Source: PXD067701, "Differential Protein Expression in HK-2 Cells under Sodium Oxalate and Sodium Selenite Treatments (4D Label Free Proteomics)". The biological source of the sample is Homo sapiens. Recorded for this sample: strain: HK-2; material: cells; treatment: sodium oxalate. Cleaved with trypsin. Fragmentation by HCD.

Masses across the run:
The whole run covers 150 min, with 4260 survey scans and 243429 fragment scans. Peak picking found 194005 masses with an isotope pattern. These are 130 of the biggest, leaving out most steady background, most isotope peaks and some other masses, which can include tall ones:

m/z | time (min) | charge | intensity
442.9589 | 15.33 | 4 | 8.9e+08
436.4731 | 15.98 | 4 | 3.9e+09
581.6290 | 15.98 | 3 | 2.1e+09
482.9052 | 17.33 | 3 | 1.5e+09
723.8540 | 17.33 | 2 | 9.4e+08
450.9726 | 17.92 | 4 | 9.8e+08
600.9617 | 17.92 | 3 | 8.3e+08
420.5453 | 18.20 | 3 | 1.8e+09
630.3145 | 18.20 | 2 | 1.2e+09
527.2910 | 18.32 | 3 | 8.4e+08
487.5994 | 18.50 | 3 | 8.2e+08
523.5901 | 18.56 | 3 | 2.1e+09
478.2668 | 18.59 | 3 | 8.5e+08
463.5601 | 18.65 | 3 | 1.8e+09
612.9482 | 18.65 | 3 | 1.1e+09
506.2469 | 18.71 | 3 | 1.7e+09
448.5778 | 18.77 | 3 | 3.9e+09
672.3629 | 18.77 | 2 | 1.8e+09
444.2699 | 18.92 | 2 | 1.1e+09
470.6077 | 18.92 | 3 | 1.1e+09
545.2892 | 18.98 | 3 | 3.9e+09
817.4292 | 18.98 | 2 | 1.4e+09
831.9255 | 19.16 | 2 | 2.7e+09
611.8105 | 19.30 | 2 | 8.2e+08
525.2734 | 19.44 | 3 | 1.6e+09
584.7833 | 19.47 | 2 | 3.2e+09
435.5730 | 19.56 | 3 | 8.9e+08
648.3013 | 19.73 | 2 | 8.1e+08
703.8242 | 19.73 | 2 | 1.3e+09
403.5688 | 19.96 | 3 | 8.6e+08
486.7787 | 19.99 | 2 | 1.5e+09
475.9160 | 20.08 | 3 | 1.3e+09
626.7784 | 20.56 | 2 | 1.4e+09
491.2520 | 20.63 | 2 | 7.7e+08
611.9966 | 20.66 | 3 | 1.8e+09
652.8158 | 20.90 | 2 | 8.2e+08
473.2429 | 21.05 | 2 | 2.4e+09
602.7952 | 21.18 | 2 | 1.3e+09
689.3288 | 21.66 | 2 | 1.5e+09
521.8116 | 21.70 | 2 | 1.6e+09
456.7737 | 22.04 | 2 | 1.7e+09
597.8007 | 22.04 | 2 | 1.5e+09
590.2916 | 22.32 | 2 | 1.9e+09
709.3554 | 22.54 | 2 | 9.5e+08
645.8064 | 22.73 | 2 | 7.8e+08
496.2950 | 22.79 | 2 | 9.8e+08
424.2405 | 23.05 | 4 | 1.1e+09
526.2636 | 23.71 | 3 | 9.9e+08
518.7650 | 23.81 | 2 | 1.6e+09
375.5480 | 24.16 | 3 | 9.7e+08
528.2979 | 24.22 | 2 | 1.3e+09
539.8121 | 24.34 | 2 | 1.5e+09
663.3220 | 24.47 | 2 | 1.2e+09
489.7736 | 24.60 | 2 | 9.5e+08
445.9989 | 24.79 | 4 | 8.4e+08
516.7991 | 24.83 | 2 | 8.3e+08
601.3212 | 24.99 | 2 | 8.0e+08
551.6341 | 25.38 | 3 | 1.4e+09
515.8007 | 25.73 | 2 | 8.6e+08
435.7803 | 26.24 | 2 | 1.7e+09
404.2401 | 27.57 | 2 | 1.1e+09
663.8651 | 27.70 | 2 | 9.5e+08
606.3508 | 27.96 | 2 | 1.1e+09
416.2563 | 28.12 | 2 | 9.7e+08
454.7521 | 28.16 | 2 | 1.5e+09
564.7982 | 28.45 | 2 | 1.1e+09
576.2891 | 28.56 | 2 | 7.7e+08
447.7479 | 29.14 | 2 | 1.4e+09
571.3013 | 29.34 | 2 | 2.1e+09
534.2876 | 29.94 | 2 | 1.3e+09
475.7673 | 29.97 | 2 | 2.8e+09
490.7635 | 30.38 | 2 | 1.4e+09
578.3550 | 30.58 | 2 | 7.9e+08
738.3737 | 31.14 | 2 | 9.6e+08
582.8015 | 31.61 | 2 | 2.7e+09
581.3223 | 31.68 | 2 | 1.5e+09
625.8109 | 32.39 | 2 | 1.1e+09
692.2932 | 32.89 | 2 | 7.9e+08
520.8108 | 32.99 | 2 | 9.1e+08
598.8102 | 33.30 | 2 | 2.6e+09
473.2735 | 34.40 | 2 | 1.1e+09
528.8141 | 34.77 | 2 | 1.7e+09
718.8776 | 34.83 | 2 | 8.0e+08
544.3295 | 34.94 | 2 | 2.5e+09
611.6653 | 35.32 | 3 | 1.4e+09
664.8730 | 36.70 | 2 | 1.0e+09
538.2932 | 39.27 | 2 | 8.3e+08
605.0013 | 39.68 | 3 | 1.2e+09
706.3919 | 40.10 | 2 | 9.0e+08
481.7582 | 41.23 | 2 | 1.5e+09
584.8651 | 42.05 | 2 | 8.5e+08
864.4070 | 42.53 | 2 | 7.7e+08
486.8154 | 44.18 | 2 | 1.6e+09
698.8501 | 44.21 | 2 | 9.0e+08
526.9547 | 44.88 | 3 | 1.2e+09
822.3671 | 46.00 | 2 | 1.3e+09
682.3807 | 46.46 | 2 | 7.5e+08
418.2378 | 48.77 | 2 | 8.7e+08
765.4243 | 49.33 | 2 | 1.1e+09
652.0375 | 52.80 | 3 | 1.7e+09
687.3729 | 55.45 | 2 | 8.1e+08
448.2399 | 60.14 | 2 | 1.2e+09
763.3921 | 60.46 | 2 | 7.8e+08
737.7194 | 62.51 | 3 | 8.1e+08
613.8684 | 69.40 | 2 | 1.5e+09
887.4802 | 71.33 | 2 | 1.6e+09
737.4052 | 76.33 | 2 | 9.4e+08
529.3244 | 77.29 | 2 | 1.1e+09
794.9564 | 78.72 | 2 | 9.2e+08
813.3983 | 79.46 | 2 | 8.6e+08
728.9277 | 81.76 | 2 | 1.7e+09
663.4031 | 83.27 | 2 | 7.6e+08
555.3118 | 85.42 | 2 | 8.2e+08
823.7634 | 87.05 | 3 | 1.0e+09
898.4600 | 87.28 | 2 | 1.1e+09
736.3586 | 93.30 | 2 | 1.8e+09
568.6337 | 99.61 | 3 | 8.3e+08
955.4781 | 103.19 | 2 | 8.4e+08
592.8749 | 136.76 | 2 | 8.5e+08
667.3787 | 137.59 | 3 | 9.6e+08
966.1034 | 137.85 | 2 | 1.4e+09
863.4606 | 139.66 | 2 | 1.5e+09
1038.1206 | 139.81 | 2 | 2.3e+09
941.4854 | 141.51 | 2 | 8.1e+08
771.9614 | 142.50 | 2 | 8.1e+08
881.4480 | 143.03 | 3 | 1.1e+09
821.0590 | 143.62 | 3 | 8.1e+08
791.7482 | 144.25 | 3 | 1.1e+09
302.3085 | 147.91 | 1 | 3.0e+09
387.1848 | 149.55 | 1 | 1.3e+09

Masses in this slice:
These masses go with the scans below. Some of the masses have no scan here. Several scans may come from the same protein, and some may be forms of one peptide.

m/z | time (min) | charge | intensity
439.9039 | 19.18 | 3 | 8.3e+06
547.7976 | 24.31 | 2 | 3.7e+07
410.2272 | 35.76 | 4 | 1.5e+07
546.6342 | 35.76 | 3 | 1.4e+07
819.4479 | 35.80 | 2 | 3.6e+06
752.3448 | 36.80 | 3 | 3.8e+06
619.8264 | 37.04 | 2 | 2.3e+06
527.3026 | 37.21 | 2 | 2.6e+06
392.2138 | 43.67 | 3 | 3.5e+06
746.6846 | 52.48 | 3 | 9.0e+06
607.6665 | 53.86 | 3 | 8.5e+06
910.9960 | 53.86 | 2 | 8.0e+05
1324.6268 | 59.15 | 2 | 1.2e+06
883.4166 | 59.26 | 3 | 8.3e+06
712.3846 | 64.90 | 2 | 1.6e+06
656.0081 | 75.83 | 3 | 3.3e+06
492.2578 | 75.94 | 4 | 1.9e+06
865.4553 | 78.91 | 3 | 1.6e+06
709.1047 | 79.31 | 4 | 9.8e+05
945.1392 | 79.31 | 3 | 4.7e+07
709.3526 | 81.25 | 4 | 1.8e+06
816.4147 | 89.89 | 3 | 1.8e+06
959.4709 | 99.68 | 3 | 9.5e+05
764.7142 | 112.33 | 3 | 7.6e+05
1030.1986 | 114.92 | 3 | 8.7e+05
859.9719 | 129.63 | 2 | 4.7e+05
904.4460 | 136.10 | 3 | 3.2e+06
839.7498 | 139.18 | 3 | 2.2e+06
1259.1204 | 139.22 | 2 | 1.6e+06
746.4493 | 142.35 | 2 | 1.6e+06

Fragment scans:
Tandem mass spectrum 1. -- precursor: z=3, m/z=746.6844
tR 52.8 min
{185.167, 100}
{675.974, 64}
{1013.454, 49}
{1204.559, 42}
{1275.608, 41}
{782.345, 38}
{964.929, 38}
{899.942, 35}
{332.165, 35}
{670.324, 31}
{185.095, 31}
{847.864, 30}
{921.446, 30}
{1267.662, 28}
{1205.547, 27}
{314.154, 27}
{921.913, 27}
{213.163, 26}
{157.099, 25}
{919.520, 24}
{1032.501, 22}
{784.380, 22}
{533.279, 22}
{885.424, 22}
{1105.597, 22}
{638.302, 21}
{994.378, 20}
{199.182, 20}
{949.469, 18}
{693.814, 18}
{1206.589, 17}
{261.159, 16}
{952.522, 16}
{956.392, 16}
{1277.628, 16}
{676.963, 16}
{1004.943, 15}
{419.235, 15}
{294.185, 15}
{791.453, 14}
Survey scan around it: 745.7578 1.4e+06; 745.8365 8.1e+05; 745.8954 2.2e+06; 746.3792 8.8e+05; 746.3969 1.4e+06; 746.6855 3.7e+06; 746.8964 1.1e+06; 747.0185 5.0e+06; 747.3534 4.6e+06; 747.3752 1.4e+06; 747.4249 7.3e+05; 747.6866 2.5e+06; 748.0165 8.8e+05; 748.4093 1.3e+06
Ions assigned:
- y_3, 261.159
- y_5, 419.235
- y_6, 533.279
- y_8, 784.380
- y_9, 885.424
- y_10, 1032.501
- y_12, 1204.559
- y_13(2+), 638.302
- y_15(2+), 782.345
- y_16(2+), 847.864
- b_2, 213.163
- y_14-17(2+), 693.814
- a_2, 185.167
- internal PSF-18, 314.154
- internal PSF, 332.165
Candidate: VIPSFMC[Carbamidomethyl]QAGDFTNHNGTGGK (probable)
Source protein: Peptidyl-prolyl cis-trans isomerase F, mitochondrial (PPIF, P30405)

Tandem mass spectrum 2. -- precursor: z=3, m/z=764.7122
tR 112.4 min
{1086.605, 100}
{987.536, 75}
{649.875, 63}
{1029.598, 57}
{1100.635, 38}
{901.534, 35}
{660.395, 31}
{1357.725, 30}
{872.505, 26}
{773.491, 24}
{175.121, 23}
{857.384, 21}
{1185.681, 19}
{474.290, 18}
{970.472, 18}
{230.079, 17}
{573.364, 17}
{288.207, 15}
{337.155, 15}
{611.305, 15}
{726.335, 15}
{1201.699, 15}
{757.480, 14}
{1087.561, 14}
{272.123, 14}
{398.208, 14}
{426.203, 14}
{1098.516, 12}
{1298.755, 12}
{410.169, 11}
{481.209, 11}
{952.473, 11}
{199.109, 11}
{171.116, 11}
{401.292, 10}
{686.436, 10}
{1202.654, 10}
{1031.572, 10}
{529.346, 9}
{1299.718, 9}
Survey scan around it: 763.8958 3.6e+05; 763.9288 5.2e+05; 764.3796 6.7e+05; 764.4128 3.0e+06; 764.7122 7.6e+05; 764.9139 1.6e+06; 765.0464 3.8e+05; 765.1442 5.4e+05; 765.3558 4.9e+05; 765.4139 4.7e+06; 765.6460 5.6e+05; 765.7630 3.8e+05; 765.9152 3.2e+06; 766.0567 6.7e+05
Ions assigned:
- y_1, 175.121
- y_5, 611.305
- y_6, 726.335
- y_9, 1098.516
- b_3-18, 337.155
- a_2, 199.109
Candidate: EPQVNQQQLQQLMDMGFTR selected as M+1 (uncertain)
Source protein: E3 ubiquitin-protein ligase HUWE1 (HUWE1, Q7Z6Z7), if the peptide is right

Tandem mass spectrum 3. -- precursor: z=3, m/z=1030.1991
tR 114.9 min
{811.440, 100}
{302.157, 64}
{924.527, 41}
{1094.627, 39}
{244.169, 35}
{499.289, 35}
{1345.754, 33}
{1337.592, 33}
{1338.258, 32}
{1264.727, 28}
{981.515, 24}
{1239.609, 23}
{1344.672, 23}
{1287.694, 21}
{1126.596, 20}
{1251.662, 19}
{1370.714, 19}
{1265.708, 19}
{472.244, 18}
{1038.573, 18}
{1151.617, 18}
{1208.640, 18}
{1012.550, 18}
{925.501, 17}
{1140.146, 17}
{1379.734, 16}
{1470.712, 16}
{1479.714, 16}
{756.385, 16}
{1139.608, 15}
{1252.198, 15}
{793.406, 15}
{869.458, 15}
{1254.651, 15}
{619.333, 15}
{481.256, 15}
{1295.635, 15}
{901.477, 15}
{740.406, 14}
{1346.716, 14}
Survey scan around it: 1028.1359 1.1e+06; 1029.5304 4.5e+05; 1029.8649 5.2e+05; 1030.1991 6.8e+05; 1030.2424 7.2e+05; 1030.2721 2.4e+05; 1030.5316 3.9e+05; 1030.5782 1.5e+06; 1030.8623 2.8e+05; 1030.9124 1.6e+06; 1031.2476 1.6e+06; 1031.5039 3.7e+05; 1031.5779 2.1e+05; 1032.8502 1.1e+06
Ions assigned: none
Candidate: unassigned

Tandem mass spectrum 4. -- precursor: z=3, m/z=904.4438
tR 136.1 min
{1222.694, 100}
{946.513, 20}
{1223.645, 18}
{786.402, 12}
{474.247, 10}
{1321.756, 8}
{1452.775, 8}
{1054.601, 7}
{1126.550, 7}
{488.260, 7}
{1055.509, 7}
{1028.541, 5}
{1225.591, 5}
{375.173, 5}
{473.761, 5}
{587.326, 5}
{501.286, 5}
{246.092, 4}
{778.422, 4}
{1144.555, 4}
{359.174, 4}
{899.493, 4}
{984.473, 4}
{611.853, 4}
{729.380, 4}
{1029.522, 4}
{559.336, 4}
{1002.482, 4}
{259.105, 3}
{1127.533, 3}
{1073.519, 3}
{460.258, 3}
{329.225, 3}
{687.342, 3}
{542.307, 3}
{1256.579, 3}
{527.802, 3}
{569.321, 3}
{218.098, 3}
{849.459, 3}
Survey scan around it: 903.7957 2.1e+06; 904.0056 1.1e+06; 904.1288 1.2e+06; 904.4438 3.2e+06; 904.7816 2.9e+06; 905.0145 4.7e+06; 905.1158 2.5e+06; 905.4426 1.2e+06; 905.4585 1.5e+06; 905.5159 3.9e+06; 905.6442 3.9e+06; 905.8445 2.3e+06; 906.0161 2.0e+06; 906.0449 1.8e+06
Ions assigned:
- y_7, 778.422
- y_8, 849.459
- y_9, 946.513
- y_9(2+), 473.761
- y_10-18, 1029.522
Candidate: MAPPIYTDVLEFDDGTPATMSQIAK (uncertain)
Source protein: Cytochrome c1, heme protein, mitochondrial (CYC1, P08574), if the peptide is right

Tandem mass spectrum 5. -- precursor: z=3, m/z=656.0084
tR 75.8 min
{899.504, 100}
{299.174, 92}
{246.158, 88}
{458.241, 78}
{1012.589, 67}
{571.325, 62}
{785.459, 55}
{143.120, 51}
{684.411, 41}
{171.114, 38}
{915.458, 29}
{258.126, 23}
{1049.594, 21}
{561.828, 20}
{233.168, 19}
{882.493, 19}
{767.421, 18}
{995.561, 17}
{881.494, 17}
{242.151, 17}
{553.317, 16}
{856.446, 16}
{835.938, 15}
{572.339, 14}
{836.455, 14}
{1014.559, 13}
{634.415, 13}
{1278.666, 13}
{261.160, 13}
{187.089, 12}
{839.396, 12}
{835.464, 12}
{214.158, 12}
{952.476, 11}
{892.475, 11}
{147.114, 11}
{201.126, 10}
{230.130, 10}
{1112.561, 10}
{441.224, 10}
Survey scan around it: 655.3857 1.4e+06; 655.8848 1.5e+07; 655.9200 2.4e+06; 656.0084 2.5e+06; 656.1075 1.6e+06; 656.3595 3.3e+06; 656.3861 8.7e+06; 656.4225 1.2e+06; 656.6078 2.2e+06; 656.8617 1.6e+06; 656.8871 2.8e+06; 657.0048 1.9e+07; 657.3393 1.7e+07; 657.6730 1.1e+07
Ions assigned:
- y_1, 147.114
- y_7, 915.458
- b_7, 839.396
- b_8, 952.476
Candidate: SKHEEIDLVSLEEFYK (probable)
Source protein: THO complex subunit 5 (THOC5, Q13769)

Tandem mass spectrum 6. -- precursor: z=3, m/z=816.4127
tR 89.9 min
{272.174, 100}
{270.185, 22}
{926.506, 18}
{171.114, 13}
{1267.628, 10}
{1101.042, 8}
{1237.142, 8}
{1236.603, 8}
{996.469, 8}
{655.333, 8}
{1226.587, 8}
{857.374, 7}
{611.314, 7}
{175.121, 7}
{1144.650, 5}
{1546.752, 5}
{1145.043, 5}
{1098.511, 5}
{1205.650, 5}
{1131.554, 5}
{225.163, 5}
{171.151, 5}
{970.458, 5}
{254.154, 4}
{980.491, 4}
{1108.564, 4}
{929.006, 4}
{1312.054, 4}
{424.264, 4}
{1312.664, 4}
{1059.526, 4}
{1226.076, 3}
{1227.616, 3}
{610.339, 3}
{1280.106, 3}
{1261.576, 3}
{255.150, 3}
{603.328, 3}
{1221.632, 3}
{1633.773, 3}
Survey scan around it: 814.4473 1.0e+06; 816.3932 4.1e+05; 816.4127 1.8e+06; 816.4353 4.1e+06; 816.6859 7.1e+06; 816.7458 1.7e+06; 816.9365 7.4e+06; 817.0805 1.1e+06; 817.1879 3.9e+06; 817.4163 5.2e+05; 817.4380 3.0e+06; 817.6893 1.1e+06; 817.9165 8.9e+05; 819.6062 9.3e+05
Ions assigned:
- y_1, 175.121
- y_7, 857.374
- y_8, 970.458
- y_9, 1098.511
- y_10, 1226.587
- b_5, 610.339
- b_8, 980.491
- b_9, 1108.564
- b_10, 1221.632
- b_10(2+), 611.314
Candidate: REPQVNQQQLQQLMDMGFTR (probable)
Source protein: E3 ubiquitin-protein ligase HUWE1 (HUWE1, Q7Z6Z7)

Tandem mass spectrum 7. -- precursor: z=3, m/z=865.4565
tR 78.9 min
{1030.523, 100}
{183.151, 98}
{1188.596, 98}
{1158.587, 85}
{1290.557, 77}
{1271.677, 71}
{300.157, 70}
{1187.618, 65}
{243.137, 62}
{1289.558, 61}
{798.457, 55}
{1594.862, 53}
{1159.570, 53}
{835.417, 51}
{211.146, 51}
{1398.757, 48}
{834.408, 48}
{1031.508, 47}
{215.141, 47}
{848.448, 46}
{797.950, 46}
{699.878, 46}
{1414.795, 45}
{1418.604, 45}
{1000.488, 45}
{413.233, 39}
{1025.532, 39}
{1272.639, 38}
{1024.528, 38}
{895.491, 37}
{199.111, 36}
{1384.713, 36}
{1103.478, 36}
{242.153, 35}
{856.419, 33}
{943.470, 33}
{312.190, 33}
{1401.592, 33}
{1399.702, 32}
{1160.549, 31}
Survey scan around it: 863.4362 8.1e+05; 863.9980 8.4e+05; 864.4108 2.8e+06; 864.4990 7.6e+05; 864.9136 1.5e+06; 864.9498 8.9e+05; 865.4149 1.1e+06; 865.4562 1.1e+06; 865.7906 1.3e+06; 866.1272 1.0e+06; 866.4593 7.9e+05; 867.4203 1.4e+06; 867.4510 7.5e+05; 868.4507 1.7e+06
Ions assigned:
- y_8, 943.470
- y_9, 1030.523
- y_10, 1158.587
- y_11, 1271.677
- y_12, 1384.713
- y_14, 1594.862
- y_14(2+), 797.950
- b_2, 243.137
- b_3, 300.157
- b_4, 413.233
- a_2, 215.141
- y_14(2+) isotope, 798.457
Candidate: LEGIENDTQPILLQSC[Carbamidomethyl]TGLVTHR (probable)
Source protein: Supervillin (SVIL, O95425)

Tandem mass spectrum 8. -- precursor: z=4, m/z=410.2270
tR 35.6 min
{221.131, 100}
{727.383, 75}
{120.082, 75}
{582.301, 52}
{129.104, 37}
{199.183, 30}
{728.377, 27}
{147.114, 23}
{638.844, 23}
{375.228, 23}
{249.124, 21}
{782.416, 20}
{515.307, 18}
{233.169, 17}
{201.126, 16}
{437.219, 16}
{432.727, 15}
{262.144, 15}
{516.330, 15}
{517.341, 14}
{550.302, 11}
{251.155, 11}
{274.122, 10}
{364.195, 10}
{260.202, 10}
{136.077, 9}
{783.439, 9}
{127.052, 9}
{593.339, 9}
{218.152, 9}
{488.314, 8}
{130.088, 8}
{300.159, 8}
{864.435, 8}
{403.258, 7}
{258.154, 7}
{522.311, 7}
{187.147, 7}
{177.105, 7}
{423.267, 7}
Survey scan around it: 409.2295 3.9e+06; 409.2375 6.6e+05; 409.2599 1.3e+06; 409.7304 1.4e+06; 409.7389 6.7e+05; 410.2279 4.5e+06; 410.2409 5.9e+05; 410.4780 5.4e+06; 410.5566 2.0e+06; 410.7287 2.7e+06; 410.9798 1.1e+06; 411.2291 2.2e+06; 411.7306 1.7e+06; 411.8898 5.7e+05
Ions assigned:
- y_1, 147.114
- y_4(2+), 258.154
- y_6, 727.383
- y_6(2+), 364.195
- y_7, 864.435
- y_7(2+), 432.727
- y_10(2+), 582.301
- y_11(2+), 638.844
- b_2, 249.124
- y_1-18, 129.104
- y_1-17, 130.088
- a_2, 221.131
- internal LH, 251.155
- internal IGE, 300.159
- internal GELH, 437.219
- imm. F, 120.082
Candidate: TFIIGELHPDDRPK (secure)
Source protein: Cytochrome b5 (CYB5A, P00167)

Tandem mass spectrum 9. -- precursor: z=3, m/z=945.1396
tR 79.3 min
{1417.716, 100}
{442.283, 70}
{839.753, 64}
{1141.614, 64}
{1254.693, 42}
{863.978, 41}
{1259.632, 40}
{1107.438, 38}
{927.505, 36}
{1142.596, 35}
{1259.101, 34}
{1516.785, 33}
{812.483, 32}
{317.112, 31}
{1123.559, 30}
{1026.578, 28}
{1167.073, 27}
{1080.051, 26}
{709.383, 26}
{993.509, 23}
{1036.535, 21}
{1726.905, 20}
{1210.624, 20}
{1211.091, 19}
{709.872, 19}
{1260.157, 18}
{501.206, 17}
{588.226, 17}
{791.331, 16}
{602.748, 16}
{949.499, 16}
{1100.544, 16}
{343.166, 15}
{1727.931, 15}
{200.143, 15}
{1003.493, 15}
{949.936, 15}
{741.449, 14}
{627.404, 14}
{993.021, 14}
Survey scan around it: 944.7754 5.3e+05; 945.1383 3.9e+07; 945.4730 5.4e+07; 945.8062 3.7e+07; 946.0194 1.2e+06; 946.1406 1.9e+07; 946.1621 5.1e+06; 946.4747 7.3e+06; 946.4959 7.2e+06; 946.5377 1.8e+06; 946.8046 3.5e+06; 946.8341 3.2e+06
Ions assigned:
- y_4, 442.283
- y_6, 627.404
- y_7, 741.449
- y_8, 812.483
- y_9, 927.505
- y_10, 1026.578
- y_11, 1141.614
- y_12, 1254.693
- y_13, 1417.716
- y_13(2+), 709.383
- y_14, 1516.785
- y_16(2+), 863.978
- y_18(2+), 949.499
- y_19(2+), 993.021
- y_20(2+), 1036.535
- y_21(2+), 1080.051
- y_22(2+), 1123.559
- y_23(2+), 1167.073
- y_24(2+), 1210.624
- b_4, 317.112
- b_6, 501.206
- b_7, 588.226
- b_13, 1107.438
Candidate: GSGDPSSSSSSGNPLVYLDVDANGKPLGR (secure)
Source protein: Peptidyl-prolyl cis-trans isomerase F, mitochondrial (PPIF, P30405)

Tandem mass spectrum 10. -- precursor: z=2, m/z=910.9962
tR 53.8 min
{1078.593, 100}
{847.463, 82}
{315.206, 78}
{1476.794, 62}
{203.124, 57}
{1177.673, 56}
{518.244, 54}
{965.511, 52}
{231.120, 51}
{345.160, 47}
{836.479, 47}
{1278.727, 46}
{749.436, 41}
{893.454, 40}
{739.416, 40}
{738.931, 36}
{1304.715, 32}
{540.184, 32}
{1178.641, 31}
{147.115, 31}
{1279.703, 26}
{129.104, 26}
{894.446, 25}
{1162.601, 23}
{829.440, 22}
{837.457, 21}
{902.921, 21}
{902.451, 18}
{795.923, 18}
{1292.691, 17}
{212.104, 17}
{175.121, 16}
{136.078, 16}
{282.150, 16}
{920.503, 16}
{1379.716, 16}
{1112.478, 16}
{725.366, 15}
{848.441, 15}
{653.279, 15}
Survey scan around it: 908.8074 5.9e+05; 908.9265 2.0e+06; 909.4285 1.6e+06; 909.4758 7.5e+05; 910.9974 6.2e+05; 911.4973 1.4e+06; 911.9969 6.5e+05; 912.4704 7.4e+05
Ions assigned:
- y_1, 147.115
- y_3, 315.206
- y_7, 749.436
- y_8, 836.479
- y_9, 965.511
- y_10, 1078.593
- y_11, 1177.673
- y_12, 1278.727
- y_14, 1476.794
- y_15(2+), 795.923
- b_2, 231.120
- b_3, 345.160
- y_1-18, 129.104
- b_7-18, 725.366
- b_16-17(2+), 829.440
- a_2, 203.124
- precursor-17(2+), 902.451
- internal NP, 212.104
Candidate: MVNPTTVLESPHSLPAK (secure)
Source protein: E3 ubiquitin-protein ligase HUWE1 (HUWE1, Q7Z6Z7)

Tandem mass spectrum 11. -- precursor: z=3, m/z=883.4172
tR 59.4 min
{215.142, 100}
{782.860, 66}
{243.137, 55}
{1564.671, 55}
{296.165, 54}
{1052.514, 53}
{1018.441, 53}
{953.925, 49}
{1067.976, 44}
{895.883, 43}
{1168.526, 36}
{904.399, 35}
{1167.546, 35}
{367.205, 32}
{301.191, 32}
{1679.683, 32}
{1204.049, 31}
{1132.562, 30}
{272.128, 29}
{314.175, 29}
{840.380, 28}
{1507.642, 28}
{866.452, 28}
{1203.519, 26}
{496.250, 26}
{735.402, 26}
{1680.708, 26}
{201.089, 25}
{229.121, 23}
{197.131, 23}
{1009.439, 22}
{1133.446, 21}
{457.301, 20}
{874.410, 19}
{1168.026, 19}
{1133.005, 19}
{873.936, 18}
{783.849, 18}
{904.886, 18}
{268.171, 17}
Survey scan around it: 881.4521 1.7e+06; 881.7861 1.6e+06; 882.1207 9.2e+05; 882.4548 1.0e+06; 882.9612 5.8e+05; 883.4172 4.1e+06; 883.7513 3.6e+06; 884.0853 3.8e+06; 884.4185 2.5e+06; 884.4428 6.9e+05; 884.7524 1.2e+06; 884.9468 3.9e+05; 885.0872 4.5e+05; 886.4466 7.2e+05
Ions assigned:
- y_3, 301.191
- y_6, 735.402
- y_7, 866.452
- y_9, 1052.514
- y_10, 1167.546
- y_13, 1507.642
- y_14, 1564.671
- y_14(2+), 782.860
- y_15, 1679.683
- y_15(2+), 840.380
- y_16(2+), 904.399
- y_17(2+), 953.925
- y_18(2+), 1018.441
- y_19(2+), 1067.976
- y_21(2+), 1168.026
- y_22(2+), 1203.519
- b_2, 243.137
- b_3, 314.175
- y_16-17(2+), 895.883
- y_18-18(2+), 1009.439
- b_3-18, 296.165
- b_4-18, 367.205
- b_5-18, 496.250
- a_2, 215.142
- internal AE, 201.089
- internal EV, 229.121
- internal AAE, 272.128
- y_21(2+) isotope, 1168.526
Candidate: ELAAEVEVQDGPNEDGEMFMRPGK (secure)
Source protein: Cytochrome c1, heme protein, mitochondrial (CYC1, P08574)

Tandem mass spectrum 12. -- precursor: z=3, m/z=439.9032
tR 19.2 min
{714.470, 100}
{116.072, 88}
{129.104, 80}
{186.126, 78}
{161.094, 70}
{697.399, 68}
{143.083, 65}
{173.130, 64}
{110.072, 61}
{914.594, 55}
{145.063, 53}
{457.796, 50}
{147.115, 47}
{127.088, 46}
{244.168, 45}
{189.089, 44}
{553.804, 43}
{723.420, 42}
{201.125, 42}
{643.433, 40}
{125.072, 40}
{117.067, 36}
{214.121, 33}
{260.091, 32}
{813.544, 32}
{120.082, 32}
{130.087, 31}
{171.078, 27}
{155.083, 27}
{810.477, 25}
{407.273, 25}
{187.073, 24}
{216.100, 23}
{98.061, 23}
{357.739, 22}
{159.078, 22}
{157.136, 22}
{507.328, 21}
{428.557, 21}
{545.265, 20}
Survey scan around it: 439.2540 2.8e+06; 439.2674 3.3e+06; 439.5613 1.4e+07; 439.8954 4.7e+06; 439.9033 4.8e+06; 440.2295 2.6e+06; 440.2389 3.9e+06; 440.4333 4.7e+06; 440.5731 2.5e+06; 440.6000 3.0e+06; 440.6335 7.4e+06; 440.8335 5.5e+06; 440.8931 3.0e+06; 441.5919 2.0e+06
Ions assigned:
- y_1, 147.115
- y_2, 244.168
- y_5, 545.265
- y_10(2+), 553.804
- y_1-18, 129.104
- y_1-17, 130.087
- imm. H, 110.072
Candidate: NPPITHLGDEPK (favoured)
Source protein: Supervillin (SVIL, O95425), if the peptide is right

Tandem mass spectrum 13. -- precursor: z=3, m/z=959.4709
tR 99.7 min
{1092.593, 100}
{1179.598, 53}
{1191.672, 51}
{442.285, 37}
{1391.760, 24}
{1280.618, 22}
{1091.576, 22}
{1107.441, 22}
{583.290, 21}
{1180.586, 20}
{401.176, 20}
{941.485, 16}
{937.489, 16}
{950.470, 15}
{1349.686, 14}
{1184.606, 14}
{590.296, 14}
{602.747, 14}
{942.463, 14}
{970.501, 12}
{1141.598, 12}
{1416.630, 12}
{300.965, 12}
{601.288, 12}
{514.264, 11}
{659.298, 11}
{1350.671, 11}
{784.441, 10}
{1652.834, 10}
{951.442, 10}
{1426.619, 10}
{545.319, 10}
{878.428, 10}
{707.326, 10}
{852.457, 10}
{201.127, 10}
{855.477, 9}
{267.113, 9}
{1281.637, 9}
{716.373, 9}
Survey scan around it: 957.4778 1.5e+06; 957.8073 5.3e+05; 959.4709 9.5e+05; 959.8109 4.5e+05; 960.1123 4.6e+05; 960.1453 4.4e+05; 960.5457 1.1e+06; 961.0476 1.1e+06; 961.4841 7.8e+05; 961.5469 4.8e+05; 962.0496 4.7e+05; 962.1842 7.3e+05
Ions assigned:
- y_4, 442.285
- y_7, 784.441
- y_8, 855.477
- y_9, 970.501
- y_11, 1184.606
- y_25(2+), 1280.618
- b_16, 1416.630
- y_23-18(2+), 1179.598
Candidate: GSGDPSSSSSSGNPLVYLDVDANGK[Carbamyl]PLGR (outside chance)
Source protein: Peptidyl-prolyl cis-trans isomerase F, mitochondrial (PPIF, P30405), if the peptide is right

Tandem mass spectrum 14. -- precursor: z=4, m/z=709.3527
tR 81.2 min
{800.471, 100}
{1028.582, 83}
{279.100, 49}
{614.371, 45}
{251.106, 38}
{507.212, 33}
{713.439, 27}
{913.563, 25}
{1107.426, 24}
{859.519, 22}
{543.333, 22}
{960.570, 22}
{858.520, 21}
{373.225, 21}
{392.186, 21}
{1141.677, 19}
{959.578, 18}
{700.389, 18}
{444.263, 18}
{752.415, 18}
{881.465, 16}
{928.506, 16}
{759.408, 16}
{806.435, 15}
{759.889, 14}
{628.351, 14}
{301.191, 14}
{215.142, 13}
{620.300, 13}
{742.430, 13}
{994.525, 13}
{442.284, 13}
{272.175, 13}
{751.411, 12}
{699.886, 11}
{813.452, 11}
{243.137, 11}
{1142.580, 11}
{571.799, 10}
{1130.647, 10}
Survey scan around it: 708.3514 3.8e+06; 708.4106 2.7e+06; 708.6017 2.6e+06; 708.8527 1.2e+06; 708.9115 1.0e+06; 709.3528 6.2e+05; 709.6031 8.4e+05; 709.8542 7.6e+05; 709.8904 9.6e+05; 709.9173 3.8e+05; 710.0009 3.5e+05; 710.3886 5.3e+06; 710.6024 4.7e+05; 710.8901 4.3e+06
Relative to scan 9, the neutral mass is about 0.98 Da heavier. Recurring here: that scan's b_13 and y_4. Moved by the same mass: scan 9's y_7 to 742.430, y_8 to 813.452, y_9 to 928.506, y_11 to 1142.580.
Ions assigned:
- y_4, 442.284
- y_7, 742.430
- y_8, 813.452
- y_9, 928.506
- y_11, 1142.580
- y_11(2+), 571.799
- y_12(2+), 628.351
- y_14(2+), 759.408
- b_13, 1107.426
Candidate: GSGDPSSSSSSGNPLVYLDVDAN[Deamidated]GKPLGR (uncertain)
Source protein: Peptidyl-prolyl cis-trans isomerase F, mitochondrial (PPIF, P30405), if the peptide is right

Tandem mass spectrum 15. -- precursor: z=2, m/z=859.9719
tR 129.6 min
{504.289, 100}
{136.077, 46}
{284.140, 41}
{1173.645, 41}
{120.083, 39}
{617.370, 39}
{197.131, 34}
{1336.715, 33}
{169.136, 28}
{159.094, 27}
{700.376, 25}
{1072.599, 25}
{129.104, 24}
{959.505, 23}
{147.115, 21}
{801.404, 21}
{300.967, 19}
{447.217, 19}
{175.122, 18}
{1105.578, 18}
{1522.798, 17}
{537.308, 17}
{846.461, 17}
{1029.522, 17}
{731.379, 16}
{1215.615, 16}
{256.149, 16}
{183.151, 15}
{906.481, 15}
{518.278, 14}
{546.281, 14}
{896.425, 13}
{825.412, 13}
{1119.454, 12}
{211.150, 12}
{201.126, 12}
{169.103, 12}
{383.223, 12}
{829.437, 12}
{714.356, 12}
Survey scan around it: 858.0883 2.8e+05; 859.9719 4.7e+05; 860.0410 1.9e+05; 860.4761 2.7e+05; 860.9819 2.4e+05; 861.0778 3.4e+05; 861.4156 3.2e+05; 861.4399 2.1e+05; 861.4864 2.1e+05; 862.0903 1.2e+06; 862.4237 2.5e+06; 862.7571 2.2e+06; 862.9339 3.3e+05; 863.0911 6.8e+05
Ions assigned:
- y_1, 147.115
- y_4, 504.289
- y_5, 617.370
- y_8, 959.505
- y_9, 1072.599
- y_10, 1173.645
- y_11, 1336.715
- y_12, 1522.798
- b_2, 197.131
- b_4, 546.281
- y_1-18, 129.104
- a_2, 169.136
- a_4, 518.278
- internal PW, 284.140
- imm. Y, 136.077
- imm. W, 159.094
Candidate: VPWYTINLDLPPYK (secure)
Source protein: Acid ceramidase (ASAH1, Q13510)

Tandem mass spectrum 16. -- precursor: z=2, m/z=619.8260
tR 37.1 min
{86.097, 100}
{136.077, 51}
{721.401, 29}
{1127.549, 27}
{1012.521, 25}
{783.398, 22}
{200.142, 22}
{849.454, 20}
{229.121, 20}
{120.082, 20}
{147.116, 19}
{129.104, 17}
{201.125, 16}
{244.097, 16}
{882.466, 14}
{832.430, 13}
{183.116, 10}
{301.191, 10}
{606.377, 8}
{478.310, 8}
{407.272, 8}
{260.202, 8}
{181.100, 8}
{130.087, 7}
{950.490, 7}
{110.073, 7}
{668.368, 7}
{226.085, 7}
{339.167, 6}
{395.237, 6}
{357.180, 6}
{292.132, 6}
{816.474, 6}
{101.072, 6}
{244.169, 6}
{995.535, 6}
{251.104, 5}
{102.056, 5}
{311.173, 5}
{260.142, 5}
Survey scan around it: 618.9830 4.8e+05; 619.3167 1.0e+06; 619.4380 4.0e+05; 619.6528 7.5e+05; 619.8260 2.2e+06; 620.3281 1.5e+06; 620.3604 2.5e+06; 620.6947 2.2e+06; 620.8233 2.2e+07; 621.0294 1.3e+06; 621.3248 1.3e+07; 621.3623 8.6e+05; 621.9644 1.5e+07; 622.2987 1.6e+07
Ions assigned:
- y_1, 147.116
- y_3, 395.237
- y_6, 668.368
- y_7, 783.398
- y_8, 882.466
- y_9, 995.535
- b_2, 244.097
- b_3, 357.180
- y_1-18, 129.104
- y_1-17, 130.087
- b_2-18, 226.085
- b_3-18, 339.167
- a_1, 102.056
- internal VT-18, 183.116
- internal VT, 201.125
- imm. L/I, 86.097
- imm. F, 120.082
Candidate: ENLVDSSVTFK (secure)
Source protein: Vesicle-associated membrane protein 7 (VAMP7, P51809)

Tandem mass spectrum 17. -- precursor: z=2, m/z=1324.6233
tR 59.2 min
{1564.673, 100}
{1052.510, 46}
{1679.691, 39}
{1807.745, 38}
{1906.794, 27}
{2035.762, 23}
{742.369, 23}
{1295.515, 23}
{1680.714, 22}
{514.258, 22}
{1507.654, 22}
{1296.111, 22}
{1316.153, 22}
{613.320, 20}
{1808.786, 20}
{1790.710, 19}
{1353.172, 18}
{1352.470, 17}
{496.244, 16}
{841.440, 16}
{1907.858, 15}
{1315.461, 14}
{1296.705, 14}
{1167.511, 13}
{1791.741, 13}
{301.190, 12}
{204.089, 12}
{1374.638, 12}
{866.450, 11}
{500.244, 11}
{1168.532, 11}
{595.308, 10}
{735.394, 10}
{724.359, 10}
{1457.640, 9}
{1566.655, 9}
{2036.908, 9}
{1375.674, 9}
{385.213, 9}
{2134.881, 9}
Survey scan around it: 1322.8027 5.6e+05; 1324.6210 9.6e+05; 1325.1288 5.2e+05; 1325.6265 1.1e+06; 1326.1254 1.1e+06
Same neutral mass as scan 11, at another charge and at about the same time. Shared peaks include scan 11's y_3, y_6, y_7, y_9, y_13, y_14 and y_15.
Ions assigned:
- y_3, 301.190
- y_6, 735.394
- y_7, 866.450
- y_9, 1052.510
- y_10, 1167.511
- y_13, 1507.654
- y_14, 1564.673
- y_15, 1679.691
- y_16, 1807.745
- b_4, 385.213
- b_5, 514.258
- b_6, 613.320
- b_7, 742.369
- b_8, 841.440
- b_5-18, 496.244
- b_6-18, 595.308
- b_7-18, 724.359
Candidate: ELAAEVEVQDGPNEDGEMFMRPGK (secure)
Source protein: Cytochrome c1, heme protein, mitochondrial (CYC1, P08574)

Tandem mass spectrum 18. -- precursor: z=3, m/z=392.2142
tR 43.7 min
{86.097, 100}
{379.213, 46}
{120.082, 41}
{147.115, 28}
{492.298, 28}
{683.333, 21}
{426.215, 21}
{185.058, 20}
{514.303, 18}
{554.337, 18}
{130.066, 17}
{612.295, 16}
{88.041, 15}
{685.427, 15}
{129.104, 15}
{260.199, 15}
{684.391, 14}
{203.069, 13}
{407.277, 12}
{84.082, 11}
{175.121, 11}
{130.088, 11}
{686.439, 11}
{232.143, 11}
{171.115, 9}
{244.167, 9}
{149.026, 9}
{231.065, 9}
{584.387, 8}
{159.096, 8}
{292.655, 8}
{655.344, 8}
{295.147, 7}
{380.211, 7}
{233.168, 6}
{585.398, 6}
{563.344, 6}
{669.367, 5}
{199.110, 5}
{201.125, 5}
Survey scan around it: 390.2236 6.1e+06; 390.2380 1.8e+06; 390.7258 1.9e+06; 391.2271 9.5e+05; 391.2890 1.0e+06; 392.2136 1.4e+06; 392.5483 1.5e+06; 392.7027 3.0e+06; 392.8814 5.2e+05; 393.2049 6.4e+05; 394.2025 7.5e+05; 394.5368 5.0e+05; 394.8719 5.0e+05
Ions assigned:
- y_1, 175.121
- y_2, 232.143
- y_3, 379.213
- y_4, 492.298
- b_4, 426.215
- b_5, 612.295
- b_6, 683.333
- imm. L/I, 86.097
- imm. D, 88.041
- imm. F, 120.082
- imm. W, 159.096
Candidate: GRPDWAIFGR (secure)
Source protein: Supervillin (SVIL, O95425)

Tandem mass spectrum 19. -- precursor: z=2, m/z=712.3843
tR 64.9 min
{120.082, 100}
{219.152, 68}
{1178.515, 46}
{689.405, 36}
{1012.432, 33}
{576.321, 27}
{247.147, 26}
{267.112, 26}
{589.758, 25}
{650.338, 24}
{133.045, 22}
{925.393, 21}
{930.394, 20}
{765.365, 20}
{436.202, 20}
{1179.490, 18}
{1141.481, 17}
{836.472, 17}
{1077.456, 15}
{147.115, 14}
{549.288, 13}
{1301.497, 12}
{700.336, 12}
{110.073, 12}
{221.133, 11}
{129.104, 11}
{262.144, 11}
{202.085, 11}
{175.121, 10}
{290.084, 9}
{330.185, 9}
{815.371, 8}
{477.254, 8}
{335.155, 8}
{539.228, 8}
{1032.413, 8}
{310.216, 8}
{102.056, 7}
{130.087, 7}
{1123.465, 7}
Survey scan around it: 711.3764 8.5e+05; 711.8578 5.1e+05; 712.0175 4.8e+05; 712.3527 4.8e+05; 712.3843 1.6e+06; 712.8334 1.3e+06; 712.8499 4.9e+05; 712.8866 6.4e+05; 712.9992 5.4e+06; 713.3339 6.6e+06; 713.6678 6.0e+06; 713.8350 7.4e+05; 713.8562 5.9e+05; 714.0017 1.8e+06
Ions assigned: none
Candidate: not identified

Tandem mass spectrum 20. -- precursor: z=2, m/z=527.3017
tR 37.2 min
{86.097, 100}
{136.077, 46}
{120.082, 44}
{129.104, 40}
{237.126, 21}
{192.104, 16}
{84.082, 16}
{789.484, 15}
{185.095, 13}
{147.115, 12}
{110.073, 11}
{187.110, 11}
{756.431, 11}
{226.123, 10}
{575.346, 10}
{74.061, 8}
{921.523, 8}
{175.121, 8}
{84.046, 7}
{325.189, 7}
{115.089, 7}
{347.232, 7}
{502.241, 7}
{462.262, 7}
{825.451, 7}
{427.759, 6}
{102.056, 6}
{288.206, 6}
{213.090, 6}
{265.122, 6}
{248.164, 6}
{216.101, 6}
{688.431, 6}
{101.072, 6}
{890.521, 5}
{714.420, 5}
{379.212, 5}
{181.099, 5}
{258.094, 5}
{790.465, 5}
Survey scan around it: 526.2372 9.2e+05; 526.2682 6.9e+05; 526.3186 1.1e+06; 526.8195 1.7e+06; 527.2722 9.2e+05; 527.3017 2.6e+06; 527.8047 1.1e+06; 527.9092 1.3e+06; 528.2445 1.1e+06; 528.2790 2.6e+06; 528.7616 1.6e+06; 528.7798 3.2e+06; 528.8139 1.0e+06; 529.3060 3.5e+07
Ions assigned:
- y_1, 147.115
- y_2, 248.164
- y_3, 347.232
- y_4, 462.262
- y_5, 575.346
- y_6, 688.431
- y_7, 789.484
- y_8, 890.521
- b_2, 265.122
- y_1-18, 129.104
- a_2, 237.126
- imm. T, 74.061
- imm. K-17, 84.082
- imm. L/I, 86.097
- imm. Y, 136.077
Candidate: YTTLIDVTK (secure)
Source protein: Acid ceramidase (ASAH1, Q13510)

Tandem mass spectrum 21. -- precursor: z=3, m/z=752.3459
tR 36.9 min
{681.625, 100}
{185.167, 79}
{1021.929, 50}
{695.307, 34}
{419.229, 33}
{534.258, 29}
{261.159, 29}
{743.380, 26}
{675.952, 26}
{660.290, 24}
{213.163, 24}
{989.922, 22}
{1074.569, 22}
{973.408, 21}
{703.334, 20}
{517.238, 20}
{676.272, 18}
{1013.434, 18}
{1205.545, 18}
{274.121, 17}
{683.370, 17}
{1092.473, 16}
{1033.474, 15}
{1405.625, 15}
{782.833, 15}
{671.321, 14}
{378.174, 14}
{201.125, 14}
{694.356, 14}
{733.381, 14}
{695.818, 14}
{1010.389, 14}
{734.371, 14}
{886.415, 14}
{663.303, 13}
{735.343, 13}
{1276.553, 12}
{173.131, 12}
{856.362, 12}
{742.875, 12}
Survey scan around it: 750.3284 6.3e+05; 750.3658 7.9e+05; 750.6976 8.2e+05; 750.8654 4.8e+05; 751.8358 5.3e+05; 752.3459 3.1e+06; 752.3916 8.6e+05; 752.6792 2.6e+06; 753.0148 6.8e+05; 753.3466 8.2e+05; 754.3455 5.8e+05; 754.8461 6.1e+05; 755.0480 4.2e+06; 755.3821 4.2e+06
Against scan 1, this peptide measures about 16.98 Da heavier. The peaks in common include that scan's b_2, y_3 and y_5. Moved by the same mass, divided by the ion's charge: that scan's y_16(2+) to 856.362.
Ions assigned:
- y_3, 261.159
- y_5, 419.229
- y_6, 534.258
- y_7, 671.321
- y_9, 886.415
- y_10, 1033.474
- y_10(2+), 517.238
- y_12, 1205.545
- y_13, 1276.553
- y_15(2+), 782.833
- y_16(2+), 856.362
- y_18(2+), 973.408
- y_19(2+), 1021.929
- y_19(3+), 681.625
- b_2, 213.163
- y_19-17(2+), 1013.434
- a_2, 185.167
Candidate: VIPSFM[Oxidation]C[Carbamidomethyl]QAGDFTNHN[Deamidated]GTGGK (secure)
Source protein: Peptidyl-prolyl cis-trans isomerase F, mitochondrial (PPIF, P30405)

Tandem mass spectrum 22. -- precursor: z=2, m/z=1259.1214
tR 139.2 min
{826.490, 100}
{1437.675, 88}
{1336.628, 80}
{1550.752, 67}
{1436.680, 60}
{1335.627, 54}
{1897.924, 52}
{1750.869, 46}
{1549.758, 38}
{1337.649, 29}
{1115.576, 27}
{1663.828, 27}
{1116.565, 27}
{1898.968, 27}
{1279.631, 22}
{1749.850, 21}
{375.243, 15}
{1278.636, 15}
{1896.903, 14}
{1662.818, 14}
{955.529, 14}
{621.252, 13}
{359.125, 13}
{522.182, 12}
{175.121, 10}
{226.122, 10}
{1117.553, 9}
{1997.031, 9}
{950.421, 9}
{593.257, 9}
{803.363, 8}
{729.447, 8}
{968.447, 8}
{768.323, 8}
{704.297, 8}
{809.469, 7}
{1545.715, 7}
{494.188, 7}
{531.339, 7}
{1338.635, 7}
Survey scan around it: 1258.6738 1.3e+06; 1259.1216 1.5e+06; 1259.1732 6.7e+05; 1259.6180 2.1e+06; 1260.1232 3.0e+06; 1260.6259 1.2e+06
Ions assigned:
- y_1, 175.121
- y_8, 826.490
- y_9, 955.529
- y_11, 1278.636
- y_12, 1335.627
- y_13, 1436.680
- y_14, 1549.758
- y_16, 1749.850
- b_4, 359.125
- b_5, 522.182
- b_6, 621.252
- b_7, 768.323
- b_9, 968.447
- b_9-18, 950.421
- a_5, 494.188
- a_6, 593.257
- y_11 isotope, 1279.631
- y_12 isotope, 1336.628
- y_13 isotope, 1437.675
- y_14 isotope, 1550.752
Candidate: GGEDYVFSLLTGYC[Carbamidomethyl]EPPTGVSLR (secure)
Source protein: Cytochrome c1, heme protein, mitochondrial (CYC1, P08574)

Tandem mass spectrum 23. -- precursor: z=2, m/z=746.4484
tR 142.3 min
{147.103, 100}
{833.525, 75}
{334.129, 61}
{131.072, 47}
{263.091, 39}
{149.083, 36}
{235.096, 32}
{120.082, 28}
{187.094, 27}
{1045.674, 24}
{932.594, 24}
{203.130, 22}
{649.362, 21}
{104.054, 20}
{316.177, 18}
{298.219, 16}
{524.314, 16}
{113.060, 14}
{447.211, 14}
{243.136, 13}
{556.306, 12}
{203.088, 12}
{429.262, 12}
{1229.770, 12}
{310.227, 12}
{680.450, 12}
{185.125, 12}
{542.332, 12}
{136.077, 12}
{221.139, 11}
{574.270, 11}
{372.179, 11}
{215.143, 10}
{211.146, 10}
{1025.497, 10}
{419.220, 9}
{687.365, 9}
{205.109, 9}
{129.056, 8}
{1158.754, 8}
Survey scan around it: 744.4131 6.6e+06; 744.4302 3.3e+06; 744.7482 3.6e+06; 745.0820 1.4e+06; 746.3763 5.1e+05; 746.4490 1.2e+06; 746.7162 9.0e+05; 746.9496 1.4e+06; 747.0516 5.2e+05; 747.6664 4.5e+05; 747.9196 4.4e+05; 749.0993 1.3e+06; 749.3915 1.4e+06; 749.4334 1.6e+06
Ions assigned:
- y_4, 524.314
- y_7, 833.525
- y_8, 932.594
- y_9, 1045.674
- y_10, 1158.754
- b_2, 263.091
- b_3, 334.129
- b_4, 447.211
- a_2, 235.096
- a_4, 419.220
- imm. M, 104.054
- imm. Y, 136.077
Candidate: MMALLVPLVYTIK (secure)
Source protein: Cytochrome c1, heme protein, mitochondrial (CYC1, P08574)

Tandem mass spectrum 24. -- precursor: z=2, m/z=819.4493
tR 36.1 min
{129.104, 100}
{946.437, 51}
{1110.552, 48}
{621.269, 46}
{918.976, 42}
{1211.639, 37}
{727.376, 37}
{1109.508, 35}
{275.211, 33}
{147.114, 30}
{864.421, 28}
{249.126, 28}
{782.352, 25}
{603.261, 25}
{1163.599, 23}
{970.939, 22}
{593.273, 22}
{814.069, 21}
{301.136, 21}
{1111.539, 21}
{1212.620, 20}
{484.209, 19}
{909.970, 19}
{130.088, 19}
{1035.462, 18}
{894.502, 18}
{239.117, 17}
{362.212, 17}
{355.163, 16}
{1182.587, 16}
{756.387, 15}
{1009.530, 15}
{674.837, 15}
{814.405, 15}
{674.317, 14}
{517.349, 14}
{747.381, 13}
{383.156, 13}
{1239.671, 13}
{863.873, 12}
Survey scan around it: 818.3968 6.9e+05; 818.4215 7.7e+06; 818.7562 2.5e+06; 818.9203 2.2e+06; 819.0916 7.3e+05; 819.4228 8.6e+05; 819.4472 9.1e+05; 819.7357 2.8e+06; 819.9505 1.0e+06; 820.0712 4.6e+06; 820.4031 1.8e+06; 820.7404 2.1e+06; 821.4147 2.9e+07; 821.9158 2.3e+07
Same neutral mass as scan 8, at another charge and at about the same time. Shared peaks include scan 8's b_2, y_1 and y_6.
Ions assigned:
- y_1, 147.114
- y_6, 727.376
- y_10, 1163.599
- b_2, 249.126
- b_3, 362.212
- y_1-18, 129.104
- y_1-17, 130.088
Candidate: TFIIGELHPDDRPK (probable)
Source protein: Cytochrome b5 (CYB5A, P00167)

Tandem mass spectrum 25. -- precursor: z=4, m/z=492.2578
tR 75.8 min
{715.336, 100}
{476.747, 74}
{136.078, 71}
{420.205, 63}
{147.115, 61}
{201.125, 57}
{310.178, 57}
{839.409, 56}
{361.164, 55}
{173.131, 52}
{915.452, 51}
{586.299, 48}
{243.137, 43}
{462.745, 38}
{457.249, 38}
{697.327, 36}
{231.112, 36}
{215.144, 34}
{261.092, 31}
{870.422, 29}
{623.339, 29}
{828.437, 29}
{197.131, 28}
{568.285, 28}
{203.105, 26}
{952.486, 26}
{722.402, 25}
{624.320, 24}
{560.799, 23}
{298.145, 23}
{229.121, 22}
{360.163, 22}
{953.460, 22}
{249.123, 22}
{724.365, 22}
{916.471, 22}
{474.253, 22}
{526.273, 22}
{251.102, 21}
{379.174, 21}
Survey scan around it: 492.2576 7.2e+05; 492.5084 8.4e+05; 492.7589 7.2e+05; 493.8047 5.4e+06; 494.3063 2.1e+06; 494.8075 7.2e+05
The same neutral mass as scan 5, at another charge and at about the same time. Shared peaks include that scan's b_7, b_8, y_1 and y_7.
Ions assigned:
- y_1, 147.115
- y_2, 310.178
- y_3, 457.249
- y_4, 586.299
- y_5, 715.336
- y_6, 828.437
- y_7, 915.452
- b_6, 724.365
- b_7, 839.409
- b_7(2+), 420.205
- b_8, 952.486
- b_8(2+), 476.747
- b_9(2+), 526.273
- y_4-18, 568.285
- y_5-18, 697.327
- b_10-18(2+), 560.799
- internal SL-28, 173.131
- internal SL, 201.125
- internal ID, 229.121
- internal EI, 243.137
- imm. Y, 136.078
Candidate: SKHEEIDLVSLEEFYK (secure)
Source protein: THO complex subunit 5 (THOC5, Q13769)

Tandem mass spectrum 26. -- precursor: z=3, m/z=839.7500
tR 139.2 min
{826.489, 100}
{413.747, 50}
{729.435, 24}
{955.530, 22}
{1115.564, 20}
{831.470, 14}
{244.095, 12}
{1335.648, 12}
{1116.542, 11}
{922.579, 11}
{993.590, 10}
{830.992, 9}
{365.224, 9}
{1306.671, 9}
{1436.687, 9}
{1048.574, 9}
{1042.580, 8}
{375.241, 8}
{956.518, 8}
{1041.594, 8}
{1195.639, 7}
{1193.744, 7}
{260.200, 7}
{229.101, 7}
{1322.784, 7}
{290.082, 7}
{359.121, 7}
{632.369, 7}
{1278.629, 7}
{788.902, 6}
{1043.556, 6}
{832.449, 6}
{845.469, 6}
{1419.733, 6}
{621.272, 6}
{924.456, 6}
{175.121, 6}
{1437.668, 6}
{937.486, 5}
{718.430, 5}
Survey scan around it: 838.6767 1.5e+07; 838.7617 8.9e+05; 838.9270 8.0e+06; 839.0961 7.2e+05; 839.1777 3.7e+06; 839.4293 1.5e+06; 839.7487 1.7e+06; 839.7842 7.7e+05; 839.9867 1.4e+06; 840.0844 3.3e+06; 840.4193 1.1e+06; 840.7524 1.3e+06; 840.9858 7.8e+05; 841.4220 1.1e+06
The same neutral mass as scan 22, in a different charge state and at about the same time. The peaks in common include that scan's b_4, y_1, y_8, y_9, y_11, y_12 and y_13.
Ions assigned:
- y_1, 175.121
- y_3, 375.241
- y_7, 729.435
- y_7(2+), 365.224
- y_8, 826.489
- y_8(2+), 413.747
- y_9, 955.530
- y_10, 1115.564
- y_11, 1278.629
- y_12, 1335.648
- y_13, 1436.687
- b_3, 244.095
- b_4, 359.121
- internal C[Carbamidomethyl]E, 290.082
Candidate: GGEDYVFSLLTGYC[Carbamidomethyl]EPPTGVSLR (secure)
Source protein: Cytochrome c1, heme protein, mitochondrial (CYC1, P08574)

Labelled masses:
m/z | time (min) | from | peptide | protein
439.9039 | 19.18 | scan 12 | NPPITHLGDEPK (uncertain) | SVIL, if the peptide is right
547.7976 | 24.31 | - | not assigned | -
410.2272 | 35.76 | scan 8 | TFIIGELHPDDRPK | CYB5A
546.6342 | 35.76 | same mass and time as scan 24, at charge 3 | TFIIGELHPDDRPK | CYB5A
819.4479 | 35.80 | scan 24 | TFIIGELHPDDRPK | CYB5A
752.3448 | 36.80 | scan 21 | VIPSFM[Oxidation]C[Carbamidomethyl]QAGDFTNHN[Deamidated]GTGGK | PPIF
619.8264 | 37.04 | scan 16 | ENLVDSSVTFK | VAMP7
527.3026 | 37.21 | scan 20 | YTTLIDVTK | ASAH1
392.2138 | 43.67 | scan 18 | GRPDWAIFGR | SVIL
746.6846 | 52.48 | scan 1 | VIPSFMC[Carbamidomethyl]QAGDFTNHNGTGGK | PPIF
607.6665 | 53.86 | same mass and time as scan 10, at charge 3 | MVNPTTVLESPHSLPAK | HUWE1
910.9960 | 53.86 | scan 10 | MVNPTTVLESPHSLPAK | HUWE1
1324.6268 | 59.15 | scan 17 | ELAAEVEVQDGPNEDGEMFMRPGK | CYC1
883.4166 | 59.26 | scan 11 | ELAAEVEVQDGPNEDGEMFMRPGK | CYC1
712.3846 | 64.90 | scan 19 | not assigned | -
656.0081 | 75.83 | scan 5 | SKHEEIDLVSLEEFYK | THOC5
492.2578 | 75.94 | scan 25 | SKHEEIDLVSLEEFYK | THOC5
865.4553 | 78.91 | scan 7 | LEGIENDTQPILLQSC[Carbamidomethyl]TGLVTHR | SVIL
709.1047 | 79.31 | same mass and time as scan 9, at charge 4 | GSGDPSSSSSSGNPLVYLDVDANGKPLGR | PPIF
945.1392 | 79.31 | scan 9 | GSGDPSSSSSSGNPLVYLDVDANGKPLGR | PPIF
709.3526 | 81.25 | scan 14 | GSGDPSSSSSSGNPLVYLDVDAN[Deamidated]GKPLGR (uncertain) | PPIF, if the peptide is right
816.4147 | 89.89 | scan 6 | REPQVNQQQLQQLMDMGFTR | HUWE1
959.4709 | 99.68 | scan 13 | GSGDPSSSSSSGNPLVYLDVDANGK[Carbamyl]PLGR (only a guess) | PPIF, if the peptide is right
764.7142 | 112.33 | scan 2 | EPQVNQQQLQQLMDMGFTR selected as M+1 (uncertain) | HUWE1, if the peptide is right
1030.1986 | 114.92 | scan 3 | not assigned | -
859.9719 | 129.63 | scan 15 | VPWYTINLDLPPYK | ASAH1
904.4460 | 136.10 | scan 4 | MAPPIYTDVLEFDDGTPATMSQIAK (uncertain) | CYC1, if the peptide is right
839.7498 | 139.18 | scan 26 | GGEDYVFSLLTGYC[Carbamidomethyl]EPPTGVSLR | CYC1
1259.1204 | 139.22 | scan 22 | GGEDYVFSLLTGYC[Carbamidomethyl]EPPTGVSLR | CYC1
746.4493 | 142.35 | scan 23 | MMALLVPLVYTIK | CYC1

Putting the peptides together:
- Scans 1, 9 and 21: 2 peptides of Peptidyl-prolyl cis-trans isomerase F, mitochondrial (PPIF, P30405). These scans cover residues 33-61 and 98-118 of its 207 residues. Scans 13 and 14 may belong here too.
- Scans 6 and 10: 2 peptides of E3 ubiquitin-protein ligase HUWE1 (HUWE1, Q7Z6Z7). These scans cover residues 1209-1225 and 1313-1332 of its 4374 residues. Scan 2 may belong here too.
- Scans 7 and 18: 2 peptides of Supervillin (SVIL, O95425). These scans cover residues 11-33 and 1656-1665 of its 2214 residues. Scan 12 may belong here too.
- Scans 11, 17, 22, 23 and 26: 3 peptides of Cytochrome c1, heme protein, mitochondrial (CYC1, P08574). These scans cover residues 147-170, 206-228 and 295-307 of its 325 residues. Scan 4 may belong here too.
- Scans 15 and 20: 2 peptides of Acid ceramidase (ASAH1, Q13510). These scans cover residues 47-60 and 370-378 of its 395 residues.